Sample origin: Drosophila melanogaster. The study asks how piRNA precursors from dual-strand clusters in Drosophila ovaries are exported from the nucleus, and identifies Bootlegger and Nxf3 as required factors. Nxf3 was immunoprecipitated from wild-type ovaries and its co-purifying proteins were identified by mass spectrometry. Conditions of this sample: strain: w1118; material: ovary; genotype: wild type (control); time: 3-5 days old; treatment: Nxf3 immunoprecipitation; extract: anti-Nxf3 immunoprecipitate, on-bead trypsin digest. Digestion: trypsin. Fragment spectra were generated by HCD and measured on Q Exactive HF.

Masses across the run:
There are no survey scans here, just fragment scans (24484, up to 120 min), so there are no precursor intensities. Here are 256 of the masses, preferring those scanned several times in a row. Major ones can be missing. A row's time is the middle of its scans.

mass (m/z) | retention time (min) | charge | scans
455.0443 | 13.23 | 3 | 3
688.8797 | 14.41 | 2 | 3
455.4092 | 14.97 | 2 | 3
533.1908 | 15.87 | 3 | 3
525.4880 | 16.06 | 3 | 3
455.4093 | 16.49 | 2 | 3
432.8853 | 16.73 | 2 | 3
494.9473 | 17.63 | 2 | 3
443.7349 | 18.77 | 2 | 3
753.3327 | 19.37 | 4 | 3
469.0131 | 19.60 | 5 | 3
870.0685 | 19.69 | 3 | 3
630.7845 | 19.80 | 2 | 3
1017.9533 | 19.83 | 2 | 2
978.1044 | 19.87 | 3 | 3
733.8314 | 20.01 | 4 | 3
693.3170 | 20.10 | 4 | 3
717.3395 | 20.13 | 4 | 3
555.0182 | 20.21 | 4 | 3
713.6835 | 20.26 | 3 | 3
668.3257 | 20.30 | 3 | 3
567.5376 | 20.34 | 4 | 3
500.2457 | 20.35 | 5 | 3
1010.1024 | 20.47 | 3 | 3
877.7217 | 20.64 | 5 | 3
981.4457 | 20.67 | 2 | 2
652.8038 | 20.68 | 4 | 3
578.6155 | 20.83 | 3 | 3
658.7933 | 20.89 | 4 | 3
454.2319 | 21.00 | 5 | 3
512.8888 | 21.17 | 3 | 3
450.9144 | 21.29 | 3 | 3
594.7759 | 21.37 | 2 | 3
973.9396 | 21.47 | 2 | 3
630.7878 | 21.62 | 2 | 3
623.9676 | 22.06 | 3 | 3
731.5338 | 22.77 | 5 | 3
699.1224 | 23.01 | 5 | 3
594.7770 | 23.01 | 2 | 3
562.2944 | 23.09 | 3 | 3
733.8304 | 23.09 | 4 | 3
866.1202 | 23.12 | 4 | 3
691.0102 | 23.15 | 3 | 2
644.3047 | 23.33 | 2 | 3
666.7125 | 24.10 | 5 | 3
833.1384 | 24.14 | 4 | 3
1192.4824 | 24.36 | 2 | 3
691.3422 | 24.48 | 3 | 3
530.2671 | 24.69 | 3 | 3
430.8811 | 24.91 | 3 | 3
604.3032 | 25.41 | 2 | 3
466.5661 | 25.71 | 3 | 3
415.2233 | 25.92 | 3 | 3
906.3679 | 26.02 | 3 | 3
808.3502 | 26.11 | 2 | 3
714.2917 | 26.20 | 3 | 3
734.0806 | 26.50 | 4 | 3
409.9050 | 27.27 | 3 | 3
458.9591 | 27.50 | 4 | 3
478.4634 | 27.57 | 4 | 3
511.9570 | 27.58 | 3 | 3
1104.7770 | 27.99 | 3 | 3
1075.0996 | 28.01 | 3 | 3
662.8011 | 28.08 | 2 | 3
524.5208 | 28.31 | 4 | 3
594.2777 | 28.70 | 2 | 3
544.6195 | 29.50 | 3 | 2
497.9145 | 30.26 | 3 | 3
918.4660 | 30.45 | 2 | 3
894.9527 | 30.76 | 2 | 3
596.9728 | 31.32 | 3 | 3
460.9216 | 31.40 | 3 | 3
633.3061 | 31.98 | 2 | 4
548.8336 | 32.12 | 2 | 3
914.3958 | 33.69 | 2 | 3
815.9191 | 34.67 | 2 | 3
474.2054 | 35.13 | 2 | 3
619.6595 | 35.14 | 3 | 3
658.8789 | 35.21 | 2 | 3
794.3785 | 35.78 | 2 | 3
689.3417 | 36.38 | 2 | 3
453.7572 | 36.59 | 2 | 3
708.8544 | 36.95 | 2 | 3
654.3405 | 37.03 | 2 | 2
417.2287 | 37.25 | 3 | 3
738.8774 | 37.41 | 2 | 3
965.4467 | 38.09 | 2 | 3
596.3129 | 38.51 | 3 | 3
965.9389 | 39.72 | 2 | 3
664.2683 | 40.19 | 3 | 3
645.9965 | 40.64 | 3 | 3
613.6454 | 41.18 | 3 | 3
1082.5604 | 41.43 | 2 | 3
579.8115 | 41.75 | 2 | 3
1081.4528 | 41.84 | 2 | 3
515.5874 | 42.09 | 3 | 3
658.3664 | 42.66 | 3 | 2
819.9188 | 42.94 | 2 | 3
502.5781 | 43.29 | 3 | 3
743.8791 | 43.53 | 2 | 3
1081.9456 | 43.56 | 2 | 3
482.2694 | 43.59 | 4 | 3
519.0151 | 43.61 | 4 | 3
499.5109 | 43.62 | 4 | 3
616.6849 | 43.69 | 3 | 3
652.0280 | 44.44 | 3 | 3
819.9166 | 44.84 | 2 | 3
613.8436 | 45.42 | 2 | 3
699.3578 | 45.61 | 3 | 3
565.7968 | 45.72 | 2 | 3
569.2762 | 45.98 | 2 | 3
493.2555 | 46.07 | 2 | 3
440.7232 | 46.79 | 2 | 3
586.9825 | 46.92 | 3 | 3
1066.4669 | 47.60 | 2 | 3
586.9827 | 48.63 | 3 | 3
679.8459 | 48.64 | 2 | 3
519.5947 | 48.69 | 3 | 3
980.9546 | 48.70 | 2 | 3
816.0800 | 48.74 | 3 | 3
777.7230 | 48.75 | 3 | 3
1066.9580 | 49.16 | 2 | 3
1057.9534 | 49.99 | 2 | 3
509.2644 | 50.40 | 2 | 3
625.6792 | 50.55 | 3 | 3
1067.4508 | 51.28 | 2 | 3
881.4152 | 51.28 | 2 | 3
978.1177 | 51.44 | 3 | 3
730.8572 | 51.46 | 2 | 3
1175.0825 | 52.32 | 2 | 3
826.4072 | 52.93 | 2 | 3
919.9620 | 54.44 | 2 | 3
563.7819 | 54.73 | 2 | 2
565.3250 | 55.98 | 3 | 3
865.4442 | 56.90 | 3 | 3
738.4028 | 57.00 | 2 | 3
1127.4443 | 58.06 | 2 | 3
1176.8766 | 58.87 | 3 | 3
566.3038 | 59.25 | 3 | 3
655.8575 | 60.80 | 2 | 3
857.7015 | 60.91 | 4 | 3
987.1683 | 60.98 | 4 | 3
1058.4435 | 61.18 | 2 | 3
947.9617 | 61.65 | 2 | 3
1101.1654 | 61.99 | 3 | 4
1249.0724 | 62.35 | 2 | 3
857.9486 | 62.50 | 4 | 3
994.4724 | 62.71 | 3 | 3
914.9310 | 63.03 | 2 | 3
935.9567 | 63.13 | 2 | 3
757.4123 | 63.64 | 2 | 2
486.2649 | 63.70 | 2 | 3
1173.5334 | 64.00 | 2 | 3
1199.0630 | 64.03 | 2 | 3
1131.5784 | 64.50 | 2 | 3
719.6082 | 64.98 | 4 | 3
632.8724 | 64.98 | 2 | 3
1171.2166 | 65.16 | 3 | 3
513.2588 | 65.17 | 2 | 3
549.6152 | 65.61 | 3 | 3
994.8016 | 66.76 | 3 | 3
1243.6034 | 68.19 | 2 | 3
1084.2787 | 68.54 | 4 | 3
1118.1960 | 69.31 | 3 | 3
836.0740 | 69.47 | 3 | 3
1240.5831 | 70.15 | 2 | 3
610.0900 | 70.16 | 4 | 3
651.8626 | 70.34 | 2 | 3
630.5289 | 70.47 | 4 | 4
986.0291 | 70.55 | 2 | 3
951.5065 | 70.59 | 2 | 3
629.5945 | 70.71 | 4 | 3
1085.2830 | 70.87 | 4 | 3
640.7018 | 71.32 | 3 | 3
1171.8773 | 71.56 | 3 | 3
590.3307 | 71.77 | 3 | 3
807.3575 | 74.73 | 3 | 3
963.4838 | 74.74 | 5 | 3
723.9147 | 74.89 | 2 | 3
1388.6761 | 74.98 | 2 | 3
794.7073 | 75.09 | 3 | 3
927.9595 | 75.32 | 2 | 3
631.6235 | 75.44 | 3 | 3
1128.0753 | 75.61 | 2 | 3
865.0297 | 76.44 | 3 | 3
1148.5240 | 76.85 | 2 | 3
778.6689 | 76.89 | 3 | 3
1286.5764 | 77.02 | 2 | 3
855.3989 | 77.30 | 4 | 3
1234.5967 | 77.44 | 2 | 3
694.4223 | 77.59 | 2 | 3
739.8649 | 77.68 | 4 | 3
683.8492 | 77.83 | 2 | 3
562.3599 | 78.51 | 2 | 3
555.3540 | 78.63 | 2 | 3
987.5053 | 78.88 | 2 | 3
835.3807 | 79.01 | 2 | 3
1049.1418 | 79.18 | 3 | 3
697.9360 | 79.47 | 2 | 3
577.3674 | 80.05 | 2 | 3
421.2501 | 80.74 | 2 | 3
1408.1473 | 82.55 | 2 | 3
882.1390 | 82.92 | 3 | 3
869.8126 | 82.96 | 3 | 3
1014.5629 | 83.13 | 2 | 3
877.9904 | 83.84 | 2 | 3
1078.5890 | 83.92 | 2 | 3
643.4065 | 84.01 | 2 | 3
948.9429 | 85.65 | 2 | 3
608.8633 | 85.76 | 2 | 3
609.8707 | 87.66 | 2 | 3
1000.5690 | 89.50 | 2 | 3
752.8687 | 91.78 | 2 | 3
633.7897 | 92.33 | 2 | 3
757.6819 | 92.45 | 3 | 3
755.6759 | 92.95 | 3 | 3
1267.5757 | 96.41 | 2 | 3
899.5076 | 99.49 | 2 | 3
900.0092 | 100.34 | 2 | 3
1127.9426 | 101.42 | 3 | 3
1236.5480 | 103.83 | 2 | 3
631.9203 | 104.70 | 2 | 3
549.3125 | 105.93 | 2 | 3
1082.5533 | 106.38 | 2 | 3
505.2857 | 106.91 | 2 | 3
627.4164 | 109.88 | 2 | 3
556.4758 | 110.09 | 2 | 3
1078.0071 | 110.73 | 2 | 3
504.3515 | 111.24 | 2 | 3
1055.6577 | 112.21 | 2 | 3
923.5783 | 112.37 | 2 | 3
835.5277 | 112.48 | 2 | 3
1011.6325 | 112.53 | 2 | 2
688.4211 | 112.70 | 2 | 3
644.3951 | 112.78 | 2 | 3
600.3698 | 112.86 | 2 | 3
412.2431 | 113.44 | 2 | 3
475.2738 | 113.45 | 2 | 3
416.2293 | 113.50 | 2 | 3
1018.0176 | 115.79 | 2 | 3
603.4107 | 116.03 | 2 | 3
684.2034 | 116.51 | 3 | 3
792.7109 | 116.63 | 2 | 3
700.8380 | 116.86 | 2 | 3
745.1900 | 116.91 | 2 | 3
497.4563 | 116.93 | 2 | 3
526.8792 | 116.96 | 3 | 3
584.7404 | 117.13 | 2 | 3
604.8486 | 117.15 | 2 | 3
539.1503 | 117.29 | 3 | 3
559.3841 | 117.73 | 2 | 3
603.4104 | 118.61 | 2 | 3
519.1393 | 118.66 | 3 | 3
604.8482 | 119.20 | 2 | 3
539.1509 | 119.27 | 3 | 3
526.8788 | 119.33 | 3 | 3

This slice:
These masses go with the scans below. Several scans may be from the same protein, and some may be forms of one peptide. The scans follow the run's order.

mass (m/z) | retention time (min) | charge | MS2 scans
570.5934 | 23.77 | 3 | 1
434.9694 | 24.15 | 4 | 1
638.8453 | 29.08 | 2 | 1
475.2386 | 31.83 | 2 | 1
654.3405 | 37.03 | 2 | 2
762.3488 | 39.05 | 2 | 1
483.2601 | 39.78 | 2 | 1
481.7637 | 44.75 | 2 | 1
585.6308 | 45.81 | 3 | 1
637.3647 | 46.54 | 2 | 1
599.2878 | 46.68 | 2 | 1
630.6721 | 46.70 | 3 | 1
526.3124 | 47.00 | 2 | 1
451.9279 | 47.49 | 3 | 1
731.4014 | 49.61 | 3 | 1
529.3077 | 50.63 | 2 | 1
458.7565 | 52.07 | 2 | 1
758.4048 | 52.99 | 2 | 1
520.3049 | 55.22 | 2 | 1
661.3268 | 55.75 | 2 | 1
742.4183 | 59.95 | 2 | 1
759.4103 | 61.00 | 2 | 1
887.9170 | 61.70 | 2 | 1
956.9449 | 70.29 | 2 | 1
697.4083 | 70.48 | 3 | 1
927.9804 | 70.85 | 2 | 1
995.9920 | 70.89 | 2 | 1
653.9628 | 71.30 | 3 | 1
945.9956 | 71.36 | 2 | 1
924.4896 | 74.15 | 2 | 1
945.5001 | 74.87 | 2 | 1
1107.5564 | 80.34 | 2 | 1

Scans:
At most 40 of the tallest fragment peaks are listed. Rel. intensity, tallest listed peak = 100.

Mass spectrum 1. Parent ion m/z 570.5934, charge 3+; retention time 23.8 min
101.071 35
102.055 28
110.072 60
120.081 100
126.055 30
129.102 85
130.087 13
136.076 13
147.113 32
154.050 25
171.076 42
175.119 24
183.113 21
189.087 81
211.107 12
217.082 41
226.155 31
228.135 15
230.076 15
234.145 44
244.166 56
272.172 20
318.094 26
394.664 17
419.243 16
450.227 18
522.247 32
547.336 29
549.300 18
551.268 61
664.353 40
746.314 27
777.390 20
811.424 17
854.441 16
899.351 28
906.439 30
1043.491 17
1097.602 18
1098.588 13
Peak assignments: 101.07 [immonium Q] | 102.06 [immonium E] | 110.07 [immonium H] | 120.08 [immonium F] | 129.10 [y1-H2O] | 130.09 [y1-NH3] | 147.11 [y1] | 189.09 [a2] | 217.08 [b2] | 234.15 [y2] | 551.27 [y5] | 664.35 [y6] | 811.42 [y7] | 899.35 [b8]
Call: TDDHTSNQFITSESK (confidence 99%)
Further peaks fit a co-eluting peptide: SESDDMHEDDKFPR (3+), giving 175.12 [y1] | 272.17 [y2] | 419.24 [y3] | 547.34 [y4] | 777.39 [y6] | 906.44 [y7] | 1043.49 [y8]

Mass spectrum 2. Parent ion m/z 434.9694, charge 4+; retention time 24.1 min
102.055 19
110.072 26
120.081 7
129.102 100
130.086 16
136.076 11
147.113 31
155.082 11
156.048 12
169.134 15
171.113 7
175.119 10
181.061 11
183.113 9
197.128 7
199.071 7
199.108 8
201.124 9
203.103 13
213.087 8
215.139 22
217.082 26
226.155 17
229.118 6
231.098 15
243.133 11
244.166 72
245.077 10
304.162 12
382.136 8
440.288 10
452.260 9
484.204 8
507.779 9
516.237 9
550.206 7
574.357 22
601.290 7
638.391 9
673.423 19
Peak assignments: 102.06 [immonium E] | 110.07 [immonium H] | 129.10 [y1-H2O] | 130.09 [y1-NH3] | 147.11 [y1] | 201.12 [a2] | 226.16 [y2-H2O] | 229.12 [b2] | 244.17 [y2] | 382.14 [int. DEH] | 440.29 [y4] | 638.39 [y6]
Call: LDEDEHMTKPTPVPK (confidence 90%)

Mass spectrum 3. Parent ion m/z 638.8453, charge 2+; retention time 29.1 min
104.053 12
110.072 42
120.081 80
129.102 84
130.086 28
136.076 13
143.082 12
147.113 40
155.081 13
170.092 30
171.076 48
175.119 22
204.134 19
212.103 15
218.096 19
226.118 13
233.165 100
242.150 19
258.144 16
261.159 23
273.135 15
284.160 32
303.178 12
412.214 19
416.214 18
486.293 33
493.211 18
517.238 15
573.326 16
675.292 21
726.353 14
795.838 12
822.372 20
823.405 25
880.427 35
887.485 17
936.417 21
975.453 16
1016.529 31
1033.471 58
Peak assignments: 120.08 [immonium F] | 129.10 [y1-H2O] | 130.09 [y1-NH3] | 147.11 [y1] | 233.17 [a2] | 258.14 [y2-H2O] | 261.16 [b2] | 486.29 [y4] | 573.33 [y5] | 887.49 [y8] | 1016.53 [y9]
Call: FIEADKSPLEK (confidence 99%)

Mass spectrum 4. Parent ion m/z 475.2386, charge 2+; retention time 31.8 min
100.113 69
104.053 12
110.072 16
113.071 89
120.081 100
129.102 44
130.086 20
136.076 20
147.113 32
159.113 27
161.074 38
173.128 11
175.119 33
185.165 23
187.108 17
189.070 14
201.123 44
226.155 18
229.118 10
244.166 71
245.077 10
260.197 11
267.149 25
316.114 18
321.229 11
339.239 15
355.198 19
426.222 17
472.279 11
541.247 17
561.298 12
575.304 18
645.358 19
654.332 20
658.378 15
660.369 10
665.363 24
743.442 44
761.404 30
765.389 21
Peak assignments: 104.05 [immonium M] | 129.10 [y1-H2O] | 130.09 [y1-NH3] | 147.11 [y1] | 161.07 [a2] | 189.07 [b2] | 260.20 [y2] | 575.30 [y5] | 761.40 [y7]
Call: GMSVDEALK (confidence 99%)
Further peaks fit a co-eluting peptide: KPLPDNVSVVEPK (3+), giving 226.16 [b2] | 244.17 [y2] | 339.24 [b3] | 472.28 [y4] | 658.38 [y6] | 665.36 [b6]

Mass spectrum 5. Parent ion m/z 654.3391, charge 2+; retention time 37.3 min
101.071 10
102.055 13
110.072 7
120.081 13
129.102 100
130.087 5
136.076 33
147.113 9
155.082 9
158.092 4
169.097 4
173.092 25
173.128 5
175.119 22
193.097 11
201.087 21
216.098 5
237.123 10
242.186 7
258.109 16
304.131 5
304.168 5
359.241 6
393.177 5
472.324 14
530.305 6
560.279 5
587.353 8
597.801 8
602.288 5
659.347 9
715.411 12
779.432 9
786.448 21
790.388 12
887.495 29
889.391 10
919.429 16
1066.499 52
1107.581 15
Peak assignments: 101.07 [immonium Q] | 102.06 [immonium E] | 136.08 [immonium Y] | 158.09 [y1-NH3] | 173.09 [a2] | 175.12 [y1] | 201.09 [b2] | 258.11 [b3] | 359.24 [y3] | 393.18 [int. GYTA] | 472.32 [y4] | 587.35 [y5] | 715.41 [y6] | 786.45 [y7] | 887.50 [y8] | 1107.58 [y10]
Call: AEGYTAQDIALR (confidence 90%)
Further peaks fit a co-eluting peptide: IKFEMEQNLR (2+), giving 242.19 [b2] | 530.31 [y4] | 659.35 [y5] | 790.39 [y6] | 919.43 [y7] | 1066.50 [y8]

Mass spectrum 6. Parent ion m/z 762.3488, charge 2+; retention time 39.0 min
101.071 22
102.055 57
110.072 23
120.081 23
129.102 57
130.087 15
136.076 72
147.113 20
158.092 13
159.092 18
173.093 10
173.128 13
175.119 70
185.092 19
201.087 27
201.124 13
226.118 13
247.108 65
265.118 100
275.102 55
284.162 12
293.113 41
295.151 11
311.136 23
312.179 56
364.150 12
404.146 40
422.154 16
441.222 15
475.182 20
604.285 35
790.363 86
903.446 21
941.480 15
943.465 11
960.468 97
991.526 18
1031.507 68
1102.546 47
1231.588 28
Peak assignments: 102.06 [a1] | 110.07 [immonium H] | 136.08 [immonium Y] | 158.09 [y1-NH3] | 159.09 [immonium W] | 173.09 [int. EA-CO] | 175.12 [y1] | 201.09 [int. EA] | 265.12 [a2] | 275.10 [b2-H2O] | 293.11 [b2] | 295.15 [y2-NH3] | 312.18 [y2] | 364.15 [int. YEA] | 404.15 [b3-H2O] | 422.15 [b3] | 441.22 [y3] | 475.18 [b4-H2O] | 604.29 [y4] | 790.36 [y5] | 903.45 [y6] | 960.47 [y7] | 1031.51 [y8] | 1102.55 [y9] | 1231.59 [y10]
Call: EYEAAGIWYEHR (confidence 99%)

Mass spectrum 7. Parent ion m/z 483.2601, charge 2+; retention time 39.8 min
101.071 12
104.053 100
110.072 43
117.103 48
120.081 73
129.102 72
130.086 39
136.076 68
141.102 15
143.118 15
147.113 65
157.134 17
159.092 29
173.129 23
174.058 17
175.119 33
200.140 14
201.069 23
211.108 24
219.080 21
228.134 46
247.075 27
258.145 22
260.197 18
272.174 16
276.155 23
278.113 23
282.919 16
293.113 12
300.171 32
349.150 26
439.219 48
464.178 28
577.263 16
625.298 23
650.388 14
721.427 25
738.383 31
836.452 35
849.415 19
Peak assignments: 101.07 [immonium Q] | 129.10 [y1-H2O] | 130.09 [y1-NH3] | 136.08 [immonium Y] | 147.11 [y1] | 159.09 [immonium W] | 200.14 [a2] | 211.11 [b2-NH3] | 228.13 [b2] | 258.15 [y2-H2O] | 276.16 [y2] | 439.22 [y3] | 625.30 [y4] | 738.38 [y5] | 849.42 [y6-NH3]
Call: VQLWYEK (confidence 99%)

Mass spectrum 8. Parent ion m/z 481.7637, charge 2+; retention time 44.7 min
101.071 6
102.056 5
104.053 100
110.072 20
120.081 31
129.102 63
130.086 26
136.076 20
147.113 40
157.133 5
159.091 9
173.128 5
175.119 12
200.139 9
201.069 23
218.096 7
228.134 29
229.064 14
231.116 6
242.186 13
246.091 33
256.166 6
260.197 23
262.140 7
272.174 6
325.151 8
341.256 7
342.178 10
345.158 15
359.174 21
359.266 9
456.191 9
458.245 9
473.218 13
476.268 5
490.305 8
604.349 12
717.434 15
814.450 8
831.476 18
Peak assignments: 104.05 [immonium M] | 129.10 [y1-H2O] | 130.09 [y1-NH3] | 147.11 [y1] | 200.14 [int. NL-CO] | 218.10 [a2] | 228.13 [int. NL] | 229.06 [b2-NH3] | 231.12 [int. MV] | 242.19 [y2-H2O] | 246.09 [b2] | 260.20 [y2] | 341.26 [y3-H2O] | 342.18 [int. NLN] | 345.16 [int. NMV] | 359.17 [b3] | 359.27 [y3] | 456.19 [b4-NH3] | 458.25 [int. LNMV] | 473.22 [b4] | 490.31 [y4] | 604.35 [y5] | 717.43 [y6] | 814.45 [y7-NH3] | 831.48 [y7]
Call: MNLNMVIK (confidence 99%)

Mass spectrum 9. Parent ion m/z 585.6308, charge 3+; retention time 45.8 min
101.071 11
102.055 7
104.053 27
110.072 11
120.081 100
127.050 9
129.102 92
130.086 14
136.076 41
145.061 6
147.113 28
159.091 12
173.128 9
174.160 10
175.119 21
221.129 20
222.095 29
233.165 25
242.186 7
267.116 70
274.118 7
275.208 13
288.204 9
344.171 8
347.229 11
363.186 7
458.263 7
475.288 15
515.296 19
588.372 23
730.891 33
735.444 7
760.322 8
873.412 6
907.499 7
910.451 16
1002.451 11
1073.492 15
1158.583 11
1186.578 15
Peak assignments: 102.06 [immonium E] | 104.05 [immonium M] | 120.08 [immonium F] | 129.10 [y1-H2O] | 130.09 [y1-NH3] | 136.08 [immonium Y] | 147.11 [y1] | 242.19 [int. LK] | 267.12 [a2] | 275.21 [y2] | 588.37 [y5] | 730.89 [y12^2] | 760.32 [b6-H2O]
Call: MYPDRDEFLEALKK (confidence 90%)

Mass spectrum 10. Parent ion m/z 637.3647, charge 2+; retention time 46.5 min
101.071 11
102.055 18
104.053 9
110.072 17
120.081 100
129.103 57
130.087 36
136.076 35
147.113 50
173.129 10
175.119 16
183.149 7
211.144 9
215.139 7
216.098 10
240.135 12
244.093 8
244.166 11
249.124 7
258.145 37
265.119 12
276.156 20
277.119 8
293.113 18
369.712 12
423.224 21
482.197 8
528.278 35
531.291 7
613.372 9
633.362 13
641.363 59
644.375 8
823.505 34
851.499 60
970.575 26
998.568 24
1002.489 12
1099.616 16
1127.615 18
Peak assignments: 102.06 [immonium E] | 120.08 [immonium F] | 129.10 [y1-H2O] | 130.09 [y1-NH3] | 147.11 [y1] | 183.15 [int. IP-CO] | 211.14 [int. IP] | 249.12 [int. FE-CO] | 258.15 [y2-H2O] | 276.16 [y2] | 277.12 [int. FE] | 369.71 [b6^2] | 423.22 [y3] | 528.28 [b4] | 613.37 [a5] | 633.36 [y5] | 641.36 [b5] | 823.51 [a7] | 851.50 [b7] | 970.58 [a8] | 998.57 [b8] | 1099.62 [a9] | 1127.62 [b9]
Call: RLEEIPLFEK (confidence 99%)

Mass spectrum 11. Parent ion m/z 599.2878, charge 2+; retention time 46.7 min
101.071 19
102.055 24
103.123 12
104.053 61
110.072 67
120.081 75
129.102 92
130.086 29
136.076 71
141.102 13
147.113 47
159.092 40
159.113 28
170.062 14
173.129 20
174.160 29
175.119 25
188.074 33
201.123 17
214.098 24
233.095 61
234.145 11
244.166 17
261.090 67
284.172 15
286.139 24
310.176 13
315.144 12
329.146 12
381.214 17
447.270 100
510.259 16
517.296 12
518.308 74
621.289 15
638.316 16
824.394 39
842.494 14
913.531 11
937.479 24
Peak assignments: 101.07 [immonium Q] | 102.06 [immonium E] | 104.05 [immonium M] | 129.10 [y1-H2O] | 130.09 [y1-NH3] | 136.08 [immonium Y] | 147.11 [y1] | 159.09 [immonium W] | 233.10 [a2] | 261.09 [b2] | 310.18 [y2] | 329.15 [int. QEA] | 381.21 [y3] | 510.26 [y4] | 621.29 [y5-NH3] | 638.32 [y5] | 824.39 [y6] | 937.48 [y7]
Call: MELWQEAYK (confidence 99%)

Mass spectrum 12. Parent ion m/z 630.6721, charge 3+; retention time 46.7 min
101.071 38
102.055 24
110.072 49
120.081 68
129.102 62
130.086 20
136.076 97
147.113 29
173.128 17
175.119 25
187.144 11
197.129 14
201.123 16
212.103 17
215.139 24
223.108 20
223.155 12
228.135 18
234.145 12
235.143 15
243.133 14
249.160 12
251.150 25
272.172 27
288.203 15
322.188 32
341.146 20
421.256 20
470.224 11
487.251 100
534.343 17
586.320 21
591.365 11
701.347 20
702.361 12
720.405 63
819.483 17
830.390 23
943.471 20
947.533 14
Peak assignments: 101.07 [immonium Q] | 102.06 [immonium E] | 110.07 [immonium H] | 129.10 [y1-H2O] | 130.09 [y1-NH3] | 147.11 [y1] | 197.13 [int. VP] | 212.10 [int. PN] | 215.14 [int. LE-CO] | 223.16 [a2] | 228.14 [int. VQ] | 243.13 [int. LE] | 251.15 [b2] | 322.19 [b3] | 341.15 [int. PNE] | 421.26 [b4] | 470.22 [y4-NH3] | 487.25 [y4] | 534.34 [b5] | 586.32 [y5] | 591.37 [b6] | 701.35 [y6] | 720.41 [b7] | 830.39 [y7] | 943.47 [y8] | 947.53 [b9]
Call: LHAVLGEVQLEDVPNEK (confidence 99%)

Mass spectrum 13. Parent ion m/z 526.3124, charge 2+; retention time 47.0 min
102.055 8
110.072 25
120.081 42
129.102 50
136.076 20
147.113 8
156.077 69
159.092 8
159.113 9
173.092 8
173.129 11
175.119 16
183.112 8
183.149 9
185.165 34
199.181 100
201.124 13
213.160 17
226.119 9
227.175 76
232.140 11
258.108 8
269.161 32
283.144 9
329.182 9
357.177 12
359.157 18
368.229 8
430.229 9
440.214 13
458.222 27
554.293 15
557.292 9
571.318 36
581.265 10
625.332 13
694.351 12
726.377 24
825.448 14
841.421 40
Peak assignments: 110.07 [immonium H] | 156.08 [y1] | 173.09 [int. TA] | 173.13 [int. VT-CO] | 183.11 [int. VT-H2O] | 185.17 [int. LV-CO] | 199.18 [a2] | 201.12 [int. VT] | 213.16 [int. LV] | 227.18 [b2] | 258.11 [int. AAD] | 269.16 [y2] | 357.18 [int. AADV] | 359.16 [int. TAAD] | 368.23 [y3] | 554.29 [y5] | 625.33 [y6] | 726.38 [y7] | 825.45 [y8]
Call: ILVTAADVIH (confidence 99%)

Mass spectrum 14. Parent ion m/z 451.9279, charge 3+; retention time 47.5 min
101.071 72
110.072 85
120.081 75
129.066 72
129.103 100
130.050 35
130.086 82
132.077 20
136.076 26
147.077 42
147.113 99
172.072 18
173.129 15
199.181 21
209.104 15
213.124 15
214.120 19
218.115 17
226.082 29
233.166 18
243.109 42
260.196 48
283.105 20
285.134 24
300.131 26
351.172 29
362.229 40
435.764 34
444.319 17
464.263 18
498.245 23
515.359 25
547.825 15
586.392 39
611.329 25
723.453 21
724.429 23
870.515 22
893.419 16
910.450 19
Peak assignments: 101.07 [a2] | 110.07 [immonium H] | 120.08 [immonium F] | 129.07 [b2] | 129.10 [y1-H2O] | 130.09 [y1-NH3] | 147.11 [y1] | 172.07 [int. GN] | 209.10 [int. HA] | 214.12 [int. AAA] | 226.08 [b3-NH3] | 243.11 [b3] | 260.20 [y2] | 285.13 [int. FH] | 300.13 [int. GNQ] | 362.23 [y7^2] | 435.76 [y8^2] | 444.32 [y4] | 515.36 [y5] | 547.83 [y10-NH3^2] | 586.39 [y6] | 723.45 [y7] | 870.52 [y8] | 893.42 [b9-NH3] | 910.45 [b9]
Call: AGNQLFHAAALLK (confidence 99%)

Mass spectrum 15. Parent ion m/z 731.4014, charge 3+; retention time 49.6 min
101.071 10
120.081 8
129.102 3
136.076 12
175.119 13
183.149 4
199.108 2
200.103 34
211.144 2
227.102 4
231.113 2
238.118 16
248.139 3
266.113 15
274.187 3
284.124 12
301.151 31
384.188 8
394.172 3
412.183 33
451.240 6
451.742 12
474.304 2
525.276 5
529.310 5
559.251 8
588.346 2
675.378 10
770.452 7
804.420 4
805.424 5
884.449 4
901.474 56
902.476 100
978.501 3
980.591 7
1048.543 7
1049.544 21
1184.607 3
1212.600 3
Peak assignments: 136.08 [immonium Y] | 175.12 [y1] | 183.15 [a2] | 211.14 [b2] | 525.28 [b10^2] | 529.31 [y5] | 770.45 [y8] | 978.50 [b9] | 980.59 [y10] | 1049.54 [b10] | 1184.61 [a11] | 1212.60 [b11]
Call: IPVRPNEGDAYPLGALPVGTR (confidence 90%)

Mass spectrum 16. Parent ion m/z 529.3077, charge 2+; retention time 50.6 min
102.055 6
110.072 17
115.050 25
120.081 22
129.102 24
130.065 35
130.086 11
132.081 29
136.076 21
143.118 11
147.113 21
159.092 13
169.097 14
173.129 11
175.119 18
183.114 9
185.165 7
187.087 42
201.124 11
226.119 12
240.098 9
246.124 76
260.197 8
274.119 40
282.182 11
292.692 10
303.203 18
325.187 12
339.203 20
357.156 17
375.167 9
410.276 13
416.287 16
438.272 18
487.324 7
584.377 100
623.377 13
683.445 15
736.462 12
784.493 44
Peak assignments: 129.10 [y1-H2O] | 130.09 [y1-NH3] | 147.11 [y1] | 159.09 [immonium W] | 169.10 [int. PA] | 173.13 [int. TV-CO] | 183.11 [int. TV-H2O] | 201.12 [int. TV] | 246.12 [a2] | 274.12 [b2] | 282.18 [int. PAL] | 292.69 [y6^2] | 303.20 [y3] | 339.20 [int. PALG] | 357.16 [b3-H2O] | 375.17 [b3] | 416.29 [y4] | 438.27 [int. PALGV] | 487.32 [y5] | 584.38 [y6] | 683.45 [y7] | 784.49 [y8]
Call: SWTVPALGVK (confidence 99%)

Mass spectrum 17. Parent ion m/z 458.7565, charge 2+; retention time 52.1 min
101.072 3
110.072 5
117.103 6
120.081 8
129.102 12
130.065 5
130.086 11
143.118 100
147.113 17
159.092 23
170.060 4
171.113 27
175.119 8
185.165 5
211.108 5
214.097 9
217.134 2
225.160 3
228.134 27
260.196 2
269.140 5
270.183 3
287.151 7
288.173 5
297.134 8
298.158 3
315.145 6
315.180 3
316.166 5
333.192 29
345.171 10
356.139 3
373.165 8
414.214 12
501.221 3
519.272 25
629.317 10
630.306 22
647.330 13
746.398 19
Peak assignments: 101.07 [immonium Q] | 129.10 [y1-H2O] | 130.09 [y1-NH3] | 143.12 [a2] | 147.11 [y1] | 159.09 [immonium W] | 171.11 [b2] | 228.13 [int. VQ] | 270.18 [b3] | 287.15 [int. QW-CO] | 315.15 [int. QW] | 315.18 [y2-H2O] | 316.17 [y2-NH3] | 333.19 [y2] | 345.17 [int. WW-CO] | 373.17 [int. WW] | 414.21 [int. VQW] | 501.22 [int. QWW] | 519.27 [y3] | 629.32 [y4-H2O] | 630.31 [y4-NH3] | 647.33 [y4] | 746.40 [y5]
Call: GLVQWWK (confidence 99%)

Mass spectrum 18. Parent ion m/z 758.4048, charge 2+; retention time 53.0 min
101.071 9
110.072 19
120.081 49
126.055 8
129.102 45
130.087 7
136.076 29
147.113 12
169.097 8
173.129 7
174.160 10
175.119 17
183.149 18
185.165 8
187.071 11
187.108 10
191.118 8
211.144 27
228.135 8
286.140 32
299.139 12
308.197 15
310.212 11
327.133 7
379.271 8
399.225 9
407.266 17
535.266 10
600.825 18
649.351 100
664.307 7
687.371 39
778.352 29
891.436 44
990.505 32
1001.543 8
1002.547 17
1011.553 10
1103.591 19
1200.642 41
Peak assignments: 101.07 [immonium Q] | 120.08 [immonium F] | 169.10 [int. AP] | 175.12 [y1] | 183.15 [int. PL-CO] | 191.12 [a2] | 211.14 [int. PL] | 228.14 [int. IN] | 308.20 [int. PPL] | 310.21 [int. PLV] | 407.27 [int. PPLV] | 535.27 [y4] | 600.83 [y10^2] | 649.35 [y11^2] | 664.31 [y5] | 778.35 [y6] | 891.44 [y7] | 990.51 [y8] | 1103.59 [y9] | 1200.64 [y10]
Call: FAPPLVINETQMR (confidence 99%)

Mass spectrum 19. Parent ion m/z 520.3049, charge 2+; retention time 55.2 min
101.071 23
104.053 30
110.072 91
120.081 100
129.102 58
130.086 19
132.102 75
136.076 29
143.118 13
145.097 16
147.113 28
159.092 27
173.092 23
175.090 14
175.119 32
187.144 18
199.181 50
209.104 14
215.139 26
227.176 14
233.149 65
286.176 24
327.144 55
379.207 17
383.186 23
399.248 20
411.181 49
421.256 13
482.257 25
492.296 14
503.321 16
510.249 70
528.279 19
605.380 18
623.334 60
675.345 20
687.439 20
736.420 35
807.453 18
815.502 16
Peak assignments: 104.05 [immonium M] | 110.07 [immonium H] | 132.10 [y1] | 145.10 [int. AT-CO] | 173.09 [int. AT] | 175.09 [a2] | 199.18 [int. LL-CO] | 209.10 [int. AH] | 215.14 [y2-H2O] | 227.18 [int. LL] | 233.15 [y2] | 286.18 [y3-H2O] | 379.21 [int. AAHV] | 383.19 [a4] | 411.18 [b4] | 421.26 [int. AHVL] | 482.26 [a5] | 510.25 [b5] | 623.33 [b6] | 736.42 [b7] | 807.45 [b8]
Call: MAAHVLLATL (confidence 99%)

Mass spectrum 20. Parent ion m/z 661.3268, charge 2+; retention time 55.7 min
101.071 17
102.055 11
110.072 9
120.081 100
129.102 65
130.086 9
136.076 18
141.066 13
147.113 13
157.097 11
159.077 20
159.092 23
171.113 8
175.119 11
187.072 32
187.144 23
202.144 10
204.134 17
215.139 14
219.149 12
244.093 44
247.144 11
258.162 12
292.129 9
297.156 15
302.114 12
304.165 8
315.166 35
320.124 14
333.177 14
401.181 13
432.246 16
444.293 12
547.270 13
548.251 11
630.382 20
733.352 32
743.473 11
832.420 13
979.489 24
Peak assignments: 102.06 [immonium E] | 120.08 [immonium F] | 129.10 [y1-H2O] | 130.09 [y1-NH3] | 147.11 [y1] | 157.10 [int. GV] | 159.08 [a2] | 159.09 [immonium W] | 187.07 [b2] | 204.13 [y2] | 219.15 [int. VF-CO] | 244.09 [b3] | 247.14 [int. VF] | 302.11 [int. WD] | 304.17 [int. GVF] | 315.17 [y3-H2O] | 333.18 [y3] | 401.18 [int. VWD] | 432.25 [y4] | 547.27 [y5] | 548.25 [int. FVWD] | 733.35 [y6] | 832.42 [y7] | 979.49 [y8]
Call: GEGVFVWDVEGK (confidence 99%)

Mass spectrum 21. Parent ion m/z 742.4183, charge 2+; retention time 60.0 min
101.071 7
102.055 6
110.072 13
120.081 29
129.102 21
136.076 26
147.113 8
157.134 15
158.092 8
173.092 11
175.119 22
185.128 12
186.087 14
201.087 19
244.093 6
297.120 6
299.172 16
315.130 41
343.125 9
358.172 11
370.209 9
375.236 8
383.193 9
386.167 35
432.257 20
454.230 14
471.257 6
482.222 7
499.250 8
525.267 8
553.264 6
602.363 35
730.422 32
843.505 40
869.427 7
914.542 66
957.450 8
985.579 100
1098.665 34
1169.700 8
Peak assignments: 101.07 [immonium Q] | 102.06 [immonium E] | 157.13 [int. AL-CO] | 158.09 [y1-NH3] | 173.09 [a2] | 175.12 [y1] | 185.13 [int. AL] | 186.09 [int. NA] | 201.09 [b2] | 244.09 [int. EN] | 297.12 [b3-H2O] | 299.17 [int. NAL] | 315.13 [b3] | 358.17 [a4] | 370.21 [int. NALA] | 375.24 [y3] | 386.17 [b4] | 432.26 [y4] | 471.26 [a5] | 482.22 [b5-NH3] | 499.25 [b5] | 553.26 [b6-NH3] | 602.36 [y6] | 730.42 [y7] | 843.51 [y8] | 914.54 [y9] | 985.58 [y10] | 1098.67 [y11] | 1169.70 [y12]
Call: AENALAALQGIGSIR (confidence 99%)

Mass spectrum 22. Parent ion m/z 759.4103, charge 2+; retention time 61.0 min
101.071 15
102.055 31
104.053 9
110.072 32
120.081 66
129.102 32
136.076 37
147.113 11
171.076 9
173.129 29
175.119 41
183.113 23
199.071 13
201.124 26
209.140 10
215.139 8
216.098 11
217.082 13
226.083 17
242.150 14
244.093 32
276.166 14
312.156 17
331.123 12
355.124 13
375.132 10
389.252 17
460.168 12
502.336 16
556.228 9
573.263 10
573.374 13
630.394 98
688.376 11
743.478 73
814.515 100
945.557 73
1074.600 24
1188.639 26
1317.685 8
Peak assignments: 102.06 [immonium E] | 104.05 [immonium M] | 173.13 [a2] | 175.12 [y1] | 183.11 [b2-H2O] | 199.07 [int. SE-H2O] | 201.12 [b2] | 215.14 [int. LT] | 216.10 [int. EN-CO] | 217.08 [int. SE] | 226.08 [int. EN-H2O] | 242.15 [int. ALG] | 244.09 [int. EN] | 276.17 [y2] | 312.16 [b3-H2O] | 331.12 [int. SEN] | 375.13 [int. NEM] | 389.25 [y3] | 460.17 [int. SENE] | 502.34 [y4] | 556.23 [b5-NH3] | 573.37 [y5] | 630.39 [y6] | 743.48 [y7] | 814.52 [y8] | 945.56 [y9] | 1074.60 [y10] | 1188.64 [y11] | 1317.69 [y12]
Call: LSENEMALGALLTR (confidence 90%)

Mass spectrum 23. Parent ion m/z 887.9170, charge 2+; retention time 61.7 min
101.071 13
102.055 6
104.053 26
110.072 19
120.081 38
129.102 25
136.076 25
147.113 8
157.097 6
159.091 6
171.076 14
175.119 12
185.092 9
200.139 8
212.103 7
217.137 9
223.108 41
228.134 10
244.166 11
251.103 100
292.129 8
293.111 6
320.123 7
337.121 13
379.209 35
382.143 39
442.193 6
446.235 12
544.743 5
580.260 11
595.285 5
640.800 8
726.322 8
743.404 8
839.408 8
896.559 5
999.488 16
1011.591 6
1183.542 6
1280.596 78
Peak assignments: 102.06 [immonium E] | 104.05 [immonium M] | 120.08 [immonium F] | 136.08 [immonium Y] | 175.12 [y1] | 223.11 [a2] | 251.10 [b2] | 320.12 [int. DGF] | 379.21 [y3] | 382.14 [b3] | 442.19 [int. PTNE] | 595.29 [y5] | 640.80 [y11^2] | 726.32 [y6] | 839.41 [y7] | 1183.54 [y10] | 1280.60 [y11]
Call: SYMIPTNELMTDGFR (confidence 99%)

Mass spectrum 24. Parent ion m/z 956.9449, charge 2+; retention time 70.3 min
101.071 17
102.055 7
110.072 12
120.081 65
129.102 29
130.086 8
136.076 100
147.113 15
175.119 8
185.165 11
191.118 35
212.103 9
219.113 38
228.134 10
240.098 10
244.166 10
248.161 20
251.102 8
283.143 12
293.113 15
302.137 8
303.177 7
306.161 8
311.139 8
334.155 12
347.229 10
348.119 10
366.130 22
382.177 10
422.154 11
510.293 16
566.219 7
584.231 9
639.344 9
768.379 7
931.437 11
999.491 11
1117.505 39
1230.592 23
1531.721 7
Peak assignments: 102.06 [immonium E] | 120.08 [immonium F] | 129.10 [y1-H2O] | 130.09 [y1-NH3] | 136.08 [immonium Y] | 147.11 [y1] | 191.12 [a2] | 219.11 [b2] | 248.16 [y2] | 251.10 [int. YS] | 283.14 [int. FY-CO] | 293.11 [int. EY] | 302.14 [int. SDV] | 311.14 [int. FY] | 347.23 [y3] | 348.12 [int. YSD-H2O] | 366.13 [int. YSD] | 382.18 [b3] | 422.15 [int. EYE] | 510.29 [y4] | 584.23 [b5] | 768.38 [y6] | 931.44 [y7] | 1117.51 [y9] | 1230.59 [y10] | 1531.72 [y13]
Call: AFYSDVLGEYEEYVTK (confidence 99%)

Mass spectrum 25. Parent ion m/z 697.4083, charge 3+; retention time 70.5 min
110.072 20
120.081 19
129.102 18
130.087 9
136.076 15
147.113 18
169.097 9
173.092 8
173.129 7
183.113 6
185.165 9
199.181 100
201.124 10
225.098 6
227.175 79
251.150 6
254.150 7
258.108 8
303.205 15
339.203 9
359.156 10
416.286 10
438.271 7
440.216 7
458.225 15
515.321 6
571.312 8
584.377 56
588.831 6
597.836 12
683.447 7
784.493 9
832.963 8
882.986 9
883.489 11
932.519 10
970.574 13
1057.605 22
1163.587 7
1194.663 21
Relative to scan 16, the neutral mass is about 1032.60 Da heavier. Recurring here: scan 16's y1, y3, y4, y6, y7 and y8.
Peak assignments: 110.07 [immonium H] | 129.10 [y1-H2O] | 130.09 [y1-NH3] | 147.11 [y1] | 169.10 [int. PA] | 173.09 [int. TA] | 173.13 [int. VT-CO] | 183.11 [int. VT-H2O] | 199.18 [a2] | 201.12 [int. VT] | 225.10 [int. HS] | 227.18 [b2] | 251.15 [int. IH] | 258.11 [int. AAD] | 303.21 [y3] | 339.20 [int. PALG] | 359.16 [int. TAAD] | 416.29 [y4] | 438.27 [int. PALGV] | 584.38 [y6] | 588.83 [y11-H2O^2] | 597.84 [y11^2] | 683.45 [y7] | 784.49 [y8] | 882.99 [y17^2] | 883.49 [y17^2 iso1] | 932.52 [y18^2] | 970.57 [y9] | 1057.61 [y10] | 1194.66 [y11]
Call: ILVTAADVIHSWTVPALGVK (confidence 99%)

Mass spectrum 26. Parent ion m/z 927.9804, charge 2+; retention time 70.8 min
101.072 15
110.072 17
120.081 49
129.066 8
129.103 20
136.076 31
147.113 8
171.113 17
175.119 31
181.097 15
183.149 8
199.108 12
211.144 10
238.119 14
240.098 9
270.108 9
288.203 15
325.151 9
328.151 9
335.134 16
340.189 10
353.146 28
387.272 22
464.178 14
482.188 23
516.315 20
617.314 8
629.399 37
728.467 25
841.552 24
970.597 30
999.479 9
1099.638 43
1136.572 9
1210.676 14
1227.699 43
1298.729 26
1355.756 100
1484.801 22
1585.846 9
Peak assignments: 101.07 [immonium Q] | 129.07 [int. GA] | 171.11 [int. PT-CO] | 175.12 [y1] | 181.10 [int. PT-H2O] | 199.11 [int. PT] | 270.11 [b3] | 288.20 [y2] | 328.15 [int. PTE] | 353.15 [b4-H2O] | 387.27 [y3] | 482.19 [b5-H2O] | 516.32 [y4] | 629.40 [y5] | 728.47 [y6] | 841.55 [y7] | 970.60 [y8] | 1099.64 [y9] | 1210.68 [y10-NH3] | 1227.70 [y10] | 1298.73 [y11] | 1355.76 [y12] | 1484.80 [y13] | 1585.85 [y14]
Call: DGPTEGAQEELVLEVLR (confidence 99%)

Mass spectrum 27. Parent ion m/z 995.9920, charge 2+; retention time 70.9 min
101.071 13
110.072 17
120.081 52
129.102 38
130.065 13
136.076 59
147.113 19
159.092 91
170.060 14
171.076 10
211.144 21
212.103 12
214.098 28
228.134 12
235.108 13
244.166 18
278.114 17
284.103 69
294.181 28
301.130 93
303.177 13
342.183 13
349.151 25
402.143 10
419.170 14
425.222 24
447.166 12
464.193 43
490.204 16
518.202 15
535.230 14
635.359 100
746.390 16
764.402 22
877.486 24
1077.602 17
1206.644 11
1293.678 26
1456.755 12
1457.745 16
Peak assignments: 120.08 [immonium F] | 129.10 [y1-H2O] | 136.08 [immonium Y] | 147.11 [y1] | 159.09 [immonium W] | 211.14 [int. PL] | 235.11 [int. YA] | 278.11 [int. NY] | 284.10 [b2-NH3] | 294.18 [y2] | 301.13 [b2] | 342.18 [int. PLM] | 349.15 [int. NYA] | 425.22 [y3] | 447.17 [b3-NH3] | 464.19 [b3] | 518.20 [b4-NH3] | 535.23 [b4] | 635.36 [y5] | 746.39 [y6-H2O] | 764.40 [y6] | 877.49 [y7] | 1077.60 [y9] | 1206.64 [y10] | 1293.68 [y11]
Call: WNYAYSETVIEPLMFK (confidence 99%)

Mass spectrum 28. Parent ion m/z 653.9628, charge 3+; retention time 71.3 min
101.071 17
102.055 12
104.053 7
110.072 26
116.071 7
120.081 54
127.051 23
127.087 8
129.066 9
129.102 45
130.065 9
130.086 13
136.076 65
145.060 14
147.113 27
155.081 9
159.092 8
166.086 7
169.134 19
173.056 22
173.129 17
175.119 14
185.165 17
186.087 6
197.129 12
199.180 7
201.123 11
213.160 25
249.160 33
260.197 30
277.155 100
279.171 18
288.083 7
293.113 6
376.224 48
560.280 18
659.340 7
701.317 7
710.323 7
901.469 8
Peak assignments: 102.06 [immonium E] | 104.05 [immonium M] | 110.07 [immonium H] | 120.08 [immonium F] | 129.10 [y1-H2O] | 130.09 [y1-NH3] | 145.06 [a2] | 147.11 [y1] | 173.06 [b2] | 260.20 [y2] | 288.08 [b3] | 701.32 [y11-H2O^2] | 710.32 [y11^2] | 901.47 [y7]
Call: GDDGPVEEMEHEIFDLK (confidence 90%)

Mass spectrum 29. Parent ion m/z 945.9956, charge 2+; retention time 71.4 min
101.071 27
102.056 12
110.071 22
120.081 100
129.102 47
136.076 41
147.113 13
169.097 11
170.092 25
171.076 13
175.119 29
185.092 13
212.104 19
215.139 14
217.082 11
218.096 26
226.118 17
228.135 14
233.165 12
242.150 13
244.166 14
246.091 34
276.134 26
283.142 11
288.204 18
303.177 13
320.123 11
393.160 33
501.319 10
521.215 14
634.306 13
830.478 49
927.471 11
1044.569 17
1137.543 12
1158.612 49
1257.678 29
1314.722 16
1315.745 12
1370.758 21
Peak assignments: 101.07 [immonium Q] | 102.06 [immonium E] | 120.08 [immonium F] | 175.12 [y1] | 218.10 [a2] | 242.15 [int. QL] | 246.09 [b2] | 276.13 [int. FQ] | 288.20 [y2] | 393.16 [b3] | 501.32 [y4] | 521.22 [b4] | 634.31 [b5] | 830.48 [y7] | 1044.57 [y9] | 1158.61 [y10] | 1257.68 [y11] | 1370.76 [y12]
Call: NMFQLVNVN[+0.9840]SLENVIR (confidence 98%)

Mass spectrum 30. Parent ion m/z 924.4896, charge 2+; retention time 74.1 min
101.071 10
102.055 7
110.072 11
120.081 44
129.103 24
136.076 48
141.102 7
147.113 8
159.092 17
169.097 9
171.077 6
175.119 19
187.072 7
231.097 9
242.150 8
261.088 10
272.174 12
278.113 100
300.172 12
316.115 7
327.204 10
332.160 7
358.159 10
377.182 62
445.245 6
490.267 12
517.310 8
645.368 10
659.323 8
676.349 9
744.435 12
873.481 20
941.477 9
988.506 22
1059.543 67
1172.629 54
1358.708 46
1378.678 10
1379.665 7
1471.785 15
Peak assignments: 101.07 [immonium Q] | 102.06 [immonium E] | 136.08 [immonium Y] | 159.09 [immonium W] | 175.12 [y1] | 187.07 [int. AD] | 242.15 [int. GLA] | 261.09 [b2-NH3] | 272.17 [int. LW-CO] | 278.11 [b2] | 300.17 [int. LW] | 316.12 [int. ADE] | 327.20 [int. NVL] | 377.18 [b3] | 490.27 [b4] | 517.31 [y5] | 645.37 [y6] | 659.32 [b5-NH3] | 676.35 [b5] | 744.44 [y7] | 873.48 [y8] | 988.51 [y9] | 1059.54 [y10] | 1172.63 [y11] | 1358.71 [y12] | 1471.79 [y13]
Call: YNVLWIADEVQTGLAR (confidence 99%)

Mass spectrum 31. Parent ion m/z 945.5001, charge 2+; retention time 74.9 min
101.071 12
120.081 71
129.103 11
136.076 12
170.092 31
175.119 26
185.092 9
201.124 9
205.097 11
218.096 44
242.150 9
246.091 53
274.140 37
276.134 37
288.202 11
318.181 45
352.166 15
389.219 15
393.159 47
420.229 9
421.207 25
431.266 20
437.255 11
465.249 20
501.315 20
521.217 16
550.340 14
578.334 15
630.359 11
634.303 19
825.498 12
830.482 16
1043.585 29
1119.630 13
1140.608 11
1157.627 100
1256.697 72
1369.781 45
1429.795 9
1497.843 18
Compared with scan 29, the neutral mass is about 0.99 Da lighter. The peaks in common include scan 29's b2, b3, b4, b5, y1, y2 and y4. Shifted by that mass: scan 29's y9 to 1043.59, y10 to 1157.63, y11 to 1256.70, y12 to 1369.78.
Peak assignments: 101.07 [immonium Q] | 120.08 [immonium F] | 175.12 [y1] | 201.12 [int. SL] | 218.10 [a2] | 242.15 [int. QL] | 246.09 [b2] | 276.13 [int. FQ] | 288.20 [y2] | 389.22 [int. FQL] | 393.16 [b3] | 501.32 [y4] | 521.22 [b4] | 630.36 [y5] | 634.30 [b5] | 1043.59 [y9] | 1140.61 [y10-NH3] | 1157.63 [y10] | 1256.70 [y11] | 1369.78 [y12] | 1497.84 [y13]
Call: NMFQLVNVNSLENVIR (confidence 99%)

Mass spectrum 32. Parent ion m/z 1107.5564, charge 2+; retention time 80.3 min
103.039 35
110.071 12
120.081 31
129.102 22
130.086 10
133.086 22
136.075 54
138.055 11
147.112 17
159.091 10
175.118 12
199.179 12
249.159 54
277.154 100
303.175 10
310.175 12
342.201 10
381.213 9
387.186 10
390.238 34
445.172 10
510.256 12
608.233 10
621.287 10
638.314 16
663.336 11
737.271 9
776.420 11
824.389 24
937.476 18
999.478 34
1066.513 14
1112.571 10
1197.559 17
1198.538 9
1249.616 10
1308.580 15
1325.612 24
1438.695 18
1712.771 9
Against scan 11, the neutral mass is about 1016.54 Da heavier. The peaks in common include that scan's y1, y2, y3, y4, y5, y6 and y7.
Peak assignments: 129.10 [y1-H2O] | 130.09 [y1-NH3] | 136.08 [immonium Y] | 147.11 [y1] | 159.09 [immonium W] | 249.16 [a2] | 277.15 [b2] | 310.18 [y2] | 342.20 [int. LLD] | 381.21 [y3] | 387.19 [int. LDSA] | 390.24 [b3] | 510.26 [y4] | 621.29 [y5-NH3] | 638.31 [y5] | 776.42 [b7] | 824.39 [y6] | 937.48 [y7] | 1066.51 [y8] | 1197.56 [y9] | 1308.58 [y10-NH3] | 1325.61 [y10] | 1438.70 [y11]
Call: LYLLDSAIQMELWQEAYK (confidence 90%)

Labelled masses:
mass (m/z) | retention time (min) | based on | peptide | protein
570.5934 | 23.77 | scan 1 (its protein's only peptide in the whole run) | TDDHTSNQFITSESK | AGO3 (rests on one peptide)
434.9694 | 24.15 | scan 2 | LDEDEHMTKPTPVPK | dSpb1
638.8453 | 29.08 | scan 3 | FIEADKSPLEK | eIF3a
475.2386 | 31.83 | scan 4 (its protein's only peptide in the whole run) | GMSVDEALK | mRpL22 (rests on one peptide)
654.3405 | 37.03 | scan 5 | AEGYTAQDIALR | dSpb1
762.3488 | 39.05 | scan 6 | EYEAAGIWYEHR | Idh
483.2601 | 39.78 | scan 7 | VQLWYEK | dSpb1
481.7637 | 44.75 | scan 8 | MNLNMVIK | dSpb1
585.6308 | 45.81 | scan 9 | MYPDRDEFLEALKK | eIF3a
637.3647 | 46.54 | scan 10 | RLEEIPLFEK | eIF3a
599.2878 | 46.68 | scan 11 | MELWQEAYK | eIF3a
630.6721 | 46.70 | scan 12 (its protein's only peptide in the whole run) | LHAVLGEVQLEDVPNEK | mfas-RK (rests on one peptide)
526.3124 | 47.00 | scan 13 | ILVTAADVIH | mt:CoII
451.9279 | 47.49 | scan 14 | AGNQLFHAAALLK | eIF3a
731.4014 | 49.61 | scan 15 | IPVRPNEGDAYPLGALPVGTR | mRpL2-RA
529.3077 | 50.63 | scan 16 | SWTVPALGVK | mt:CoII
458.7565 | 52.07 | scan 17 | GLVQWWK | dSpb1
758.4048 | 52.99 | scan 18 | FAPPLVINETQMR | Oat
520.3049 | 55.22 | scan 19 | MAAHVLLATL | eIF3a
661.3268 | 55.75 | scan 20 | GEGVFVWDVEGK | Oat
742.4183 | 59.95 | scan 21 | AENALAALQGIGSIR | dSpb1
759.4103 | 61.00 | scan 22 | LSENEMALGALLTR | dSpb1
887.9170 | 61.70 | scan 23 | SYMIPTNELMTDGFR | mt:CoII
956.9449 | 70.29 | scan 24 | AFYSDVLGEYEEYVTK | Oat
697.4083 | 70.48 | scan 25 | ILVTAADVIHSWTVPALGVK | mt:CoII
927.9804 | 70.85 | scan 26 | DGPTEGAQEELVLEVLR | mRpL2-RA
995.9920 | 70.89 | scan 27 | WNYAYSETVIEPLMFK | eIF3a
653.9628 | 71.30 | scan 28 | GDDGPVEEMEHEIFDLK | dSpb1
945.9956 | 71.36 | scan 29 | NMFQLVNVN[+0.9840]SLENVIR | eIF3a
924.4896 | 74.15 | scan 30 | YNVLWIADEVQTGLAR | Oat
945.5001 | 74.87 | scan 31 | NMFQLVNVNSLENVIR | eIF3a
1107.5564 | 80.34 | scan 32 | LYLLDSAIQMELWQEAYK | eIF3a

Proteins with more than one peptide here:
- Scans 2, 5, 7, 8, 17, 21, 22 and 28: 8 peptides of Putative rRNA methyltransferase (dSpb1, Q9VXK5). These scans cover residues 241-252, 263-277, 310-316, 388-412, 528-534, 629-642 and 671-685 of its 817 residues.
- Scans 3, 9, 10, 11, 14, 19, 27, 29, 31 and 32: 9 peptides of Eukaryotic translation initiation factor 3 subunit A (eIF3a, Q9VN25). These scans cover residues 40-55, 78-93, 238-255, 290-302, 322-331, 345-355, 706-715 and 756-769 of its 1140 residues.
- Scans 13, 16, 23 and 25: 4 peptides of Cytochrome c oxidase subunit 2 (mt:CoII, P00408). These scans cover residues 120-134 and 152-171 of its 228 residues.
- Scans 15 and 26: 2 peptides of FI07257p (mRpL2-RA, B5RJ52). These scans cover residues 119-135 and 176-196 of its 316 residues.
- Scans 18, 20, 24 and 30: 4 peptides of Ornithine aminotransferase, mitochondrial (Oat, Q9VW26). These scans cover residues 59-70, 108-123, 250-265 and 406-418 of its 431 residues.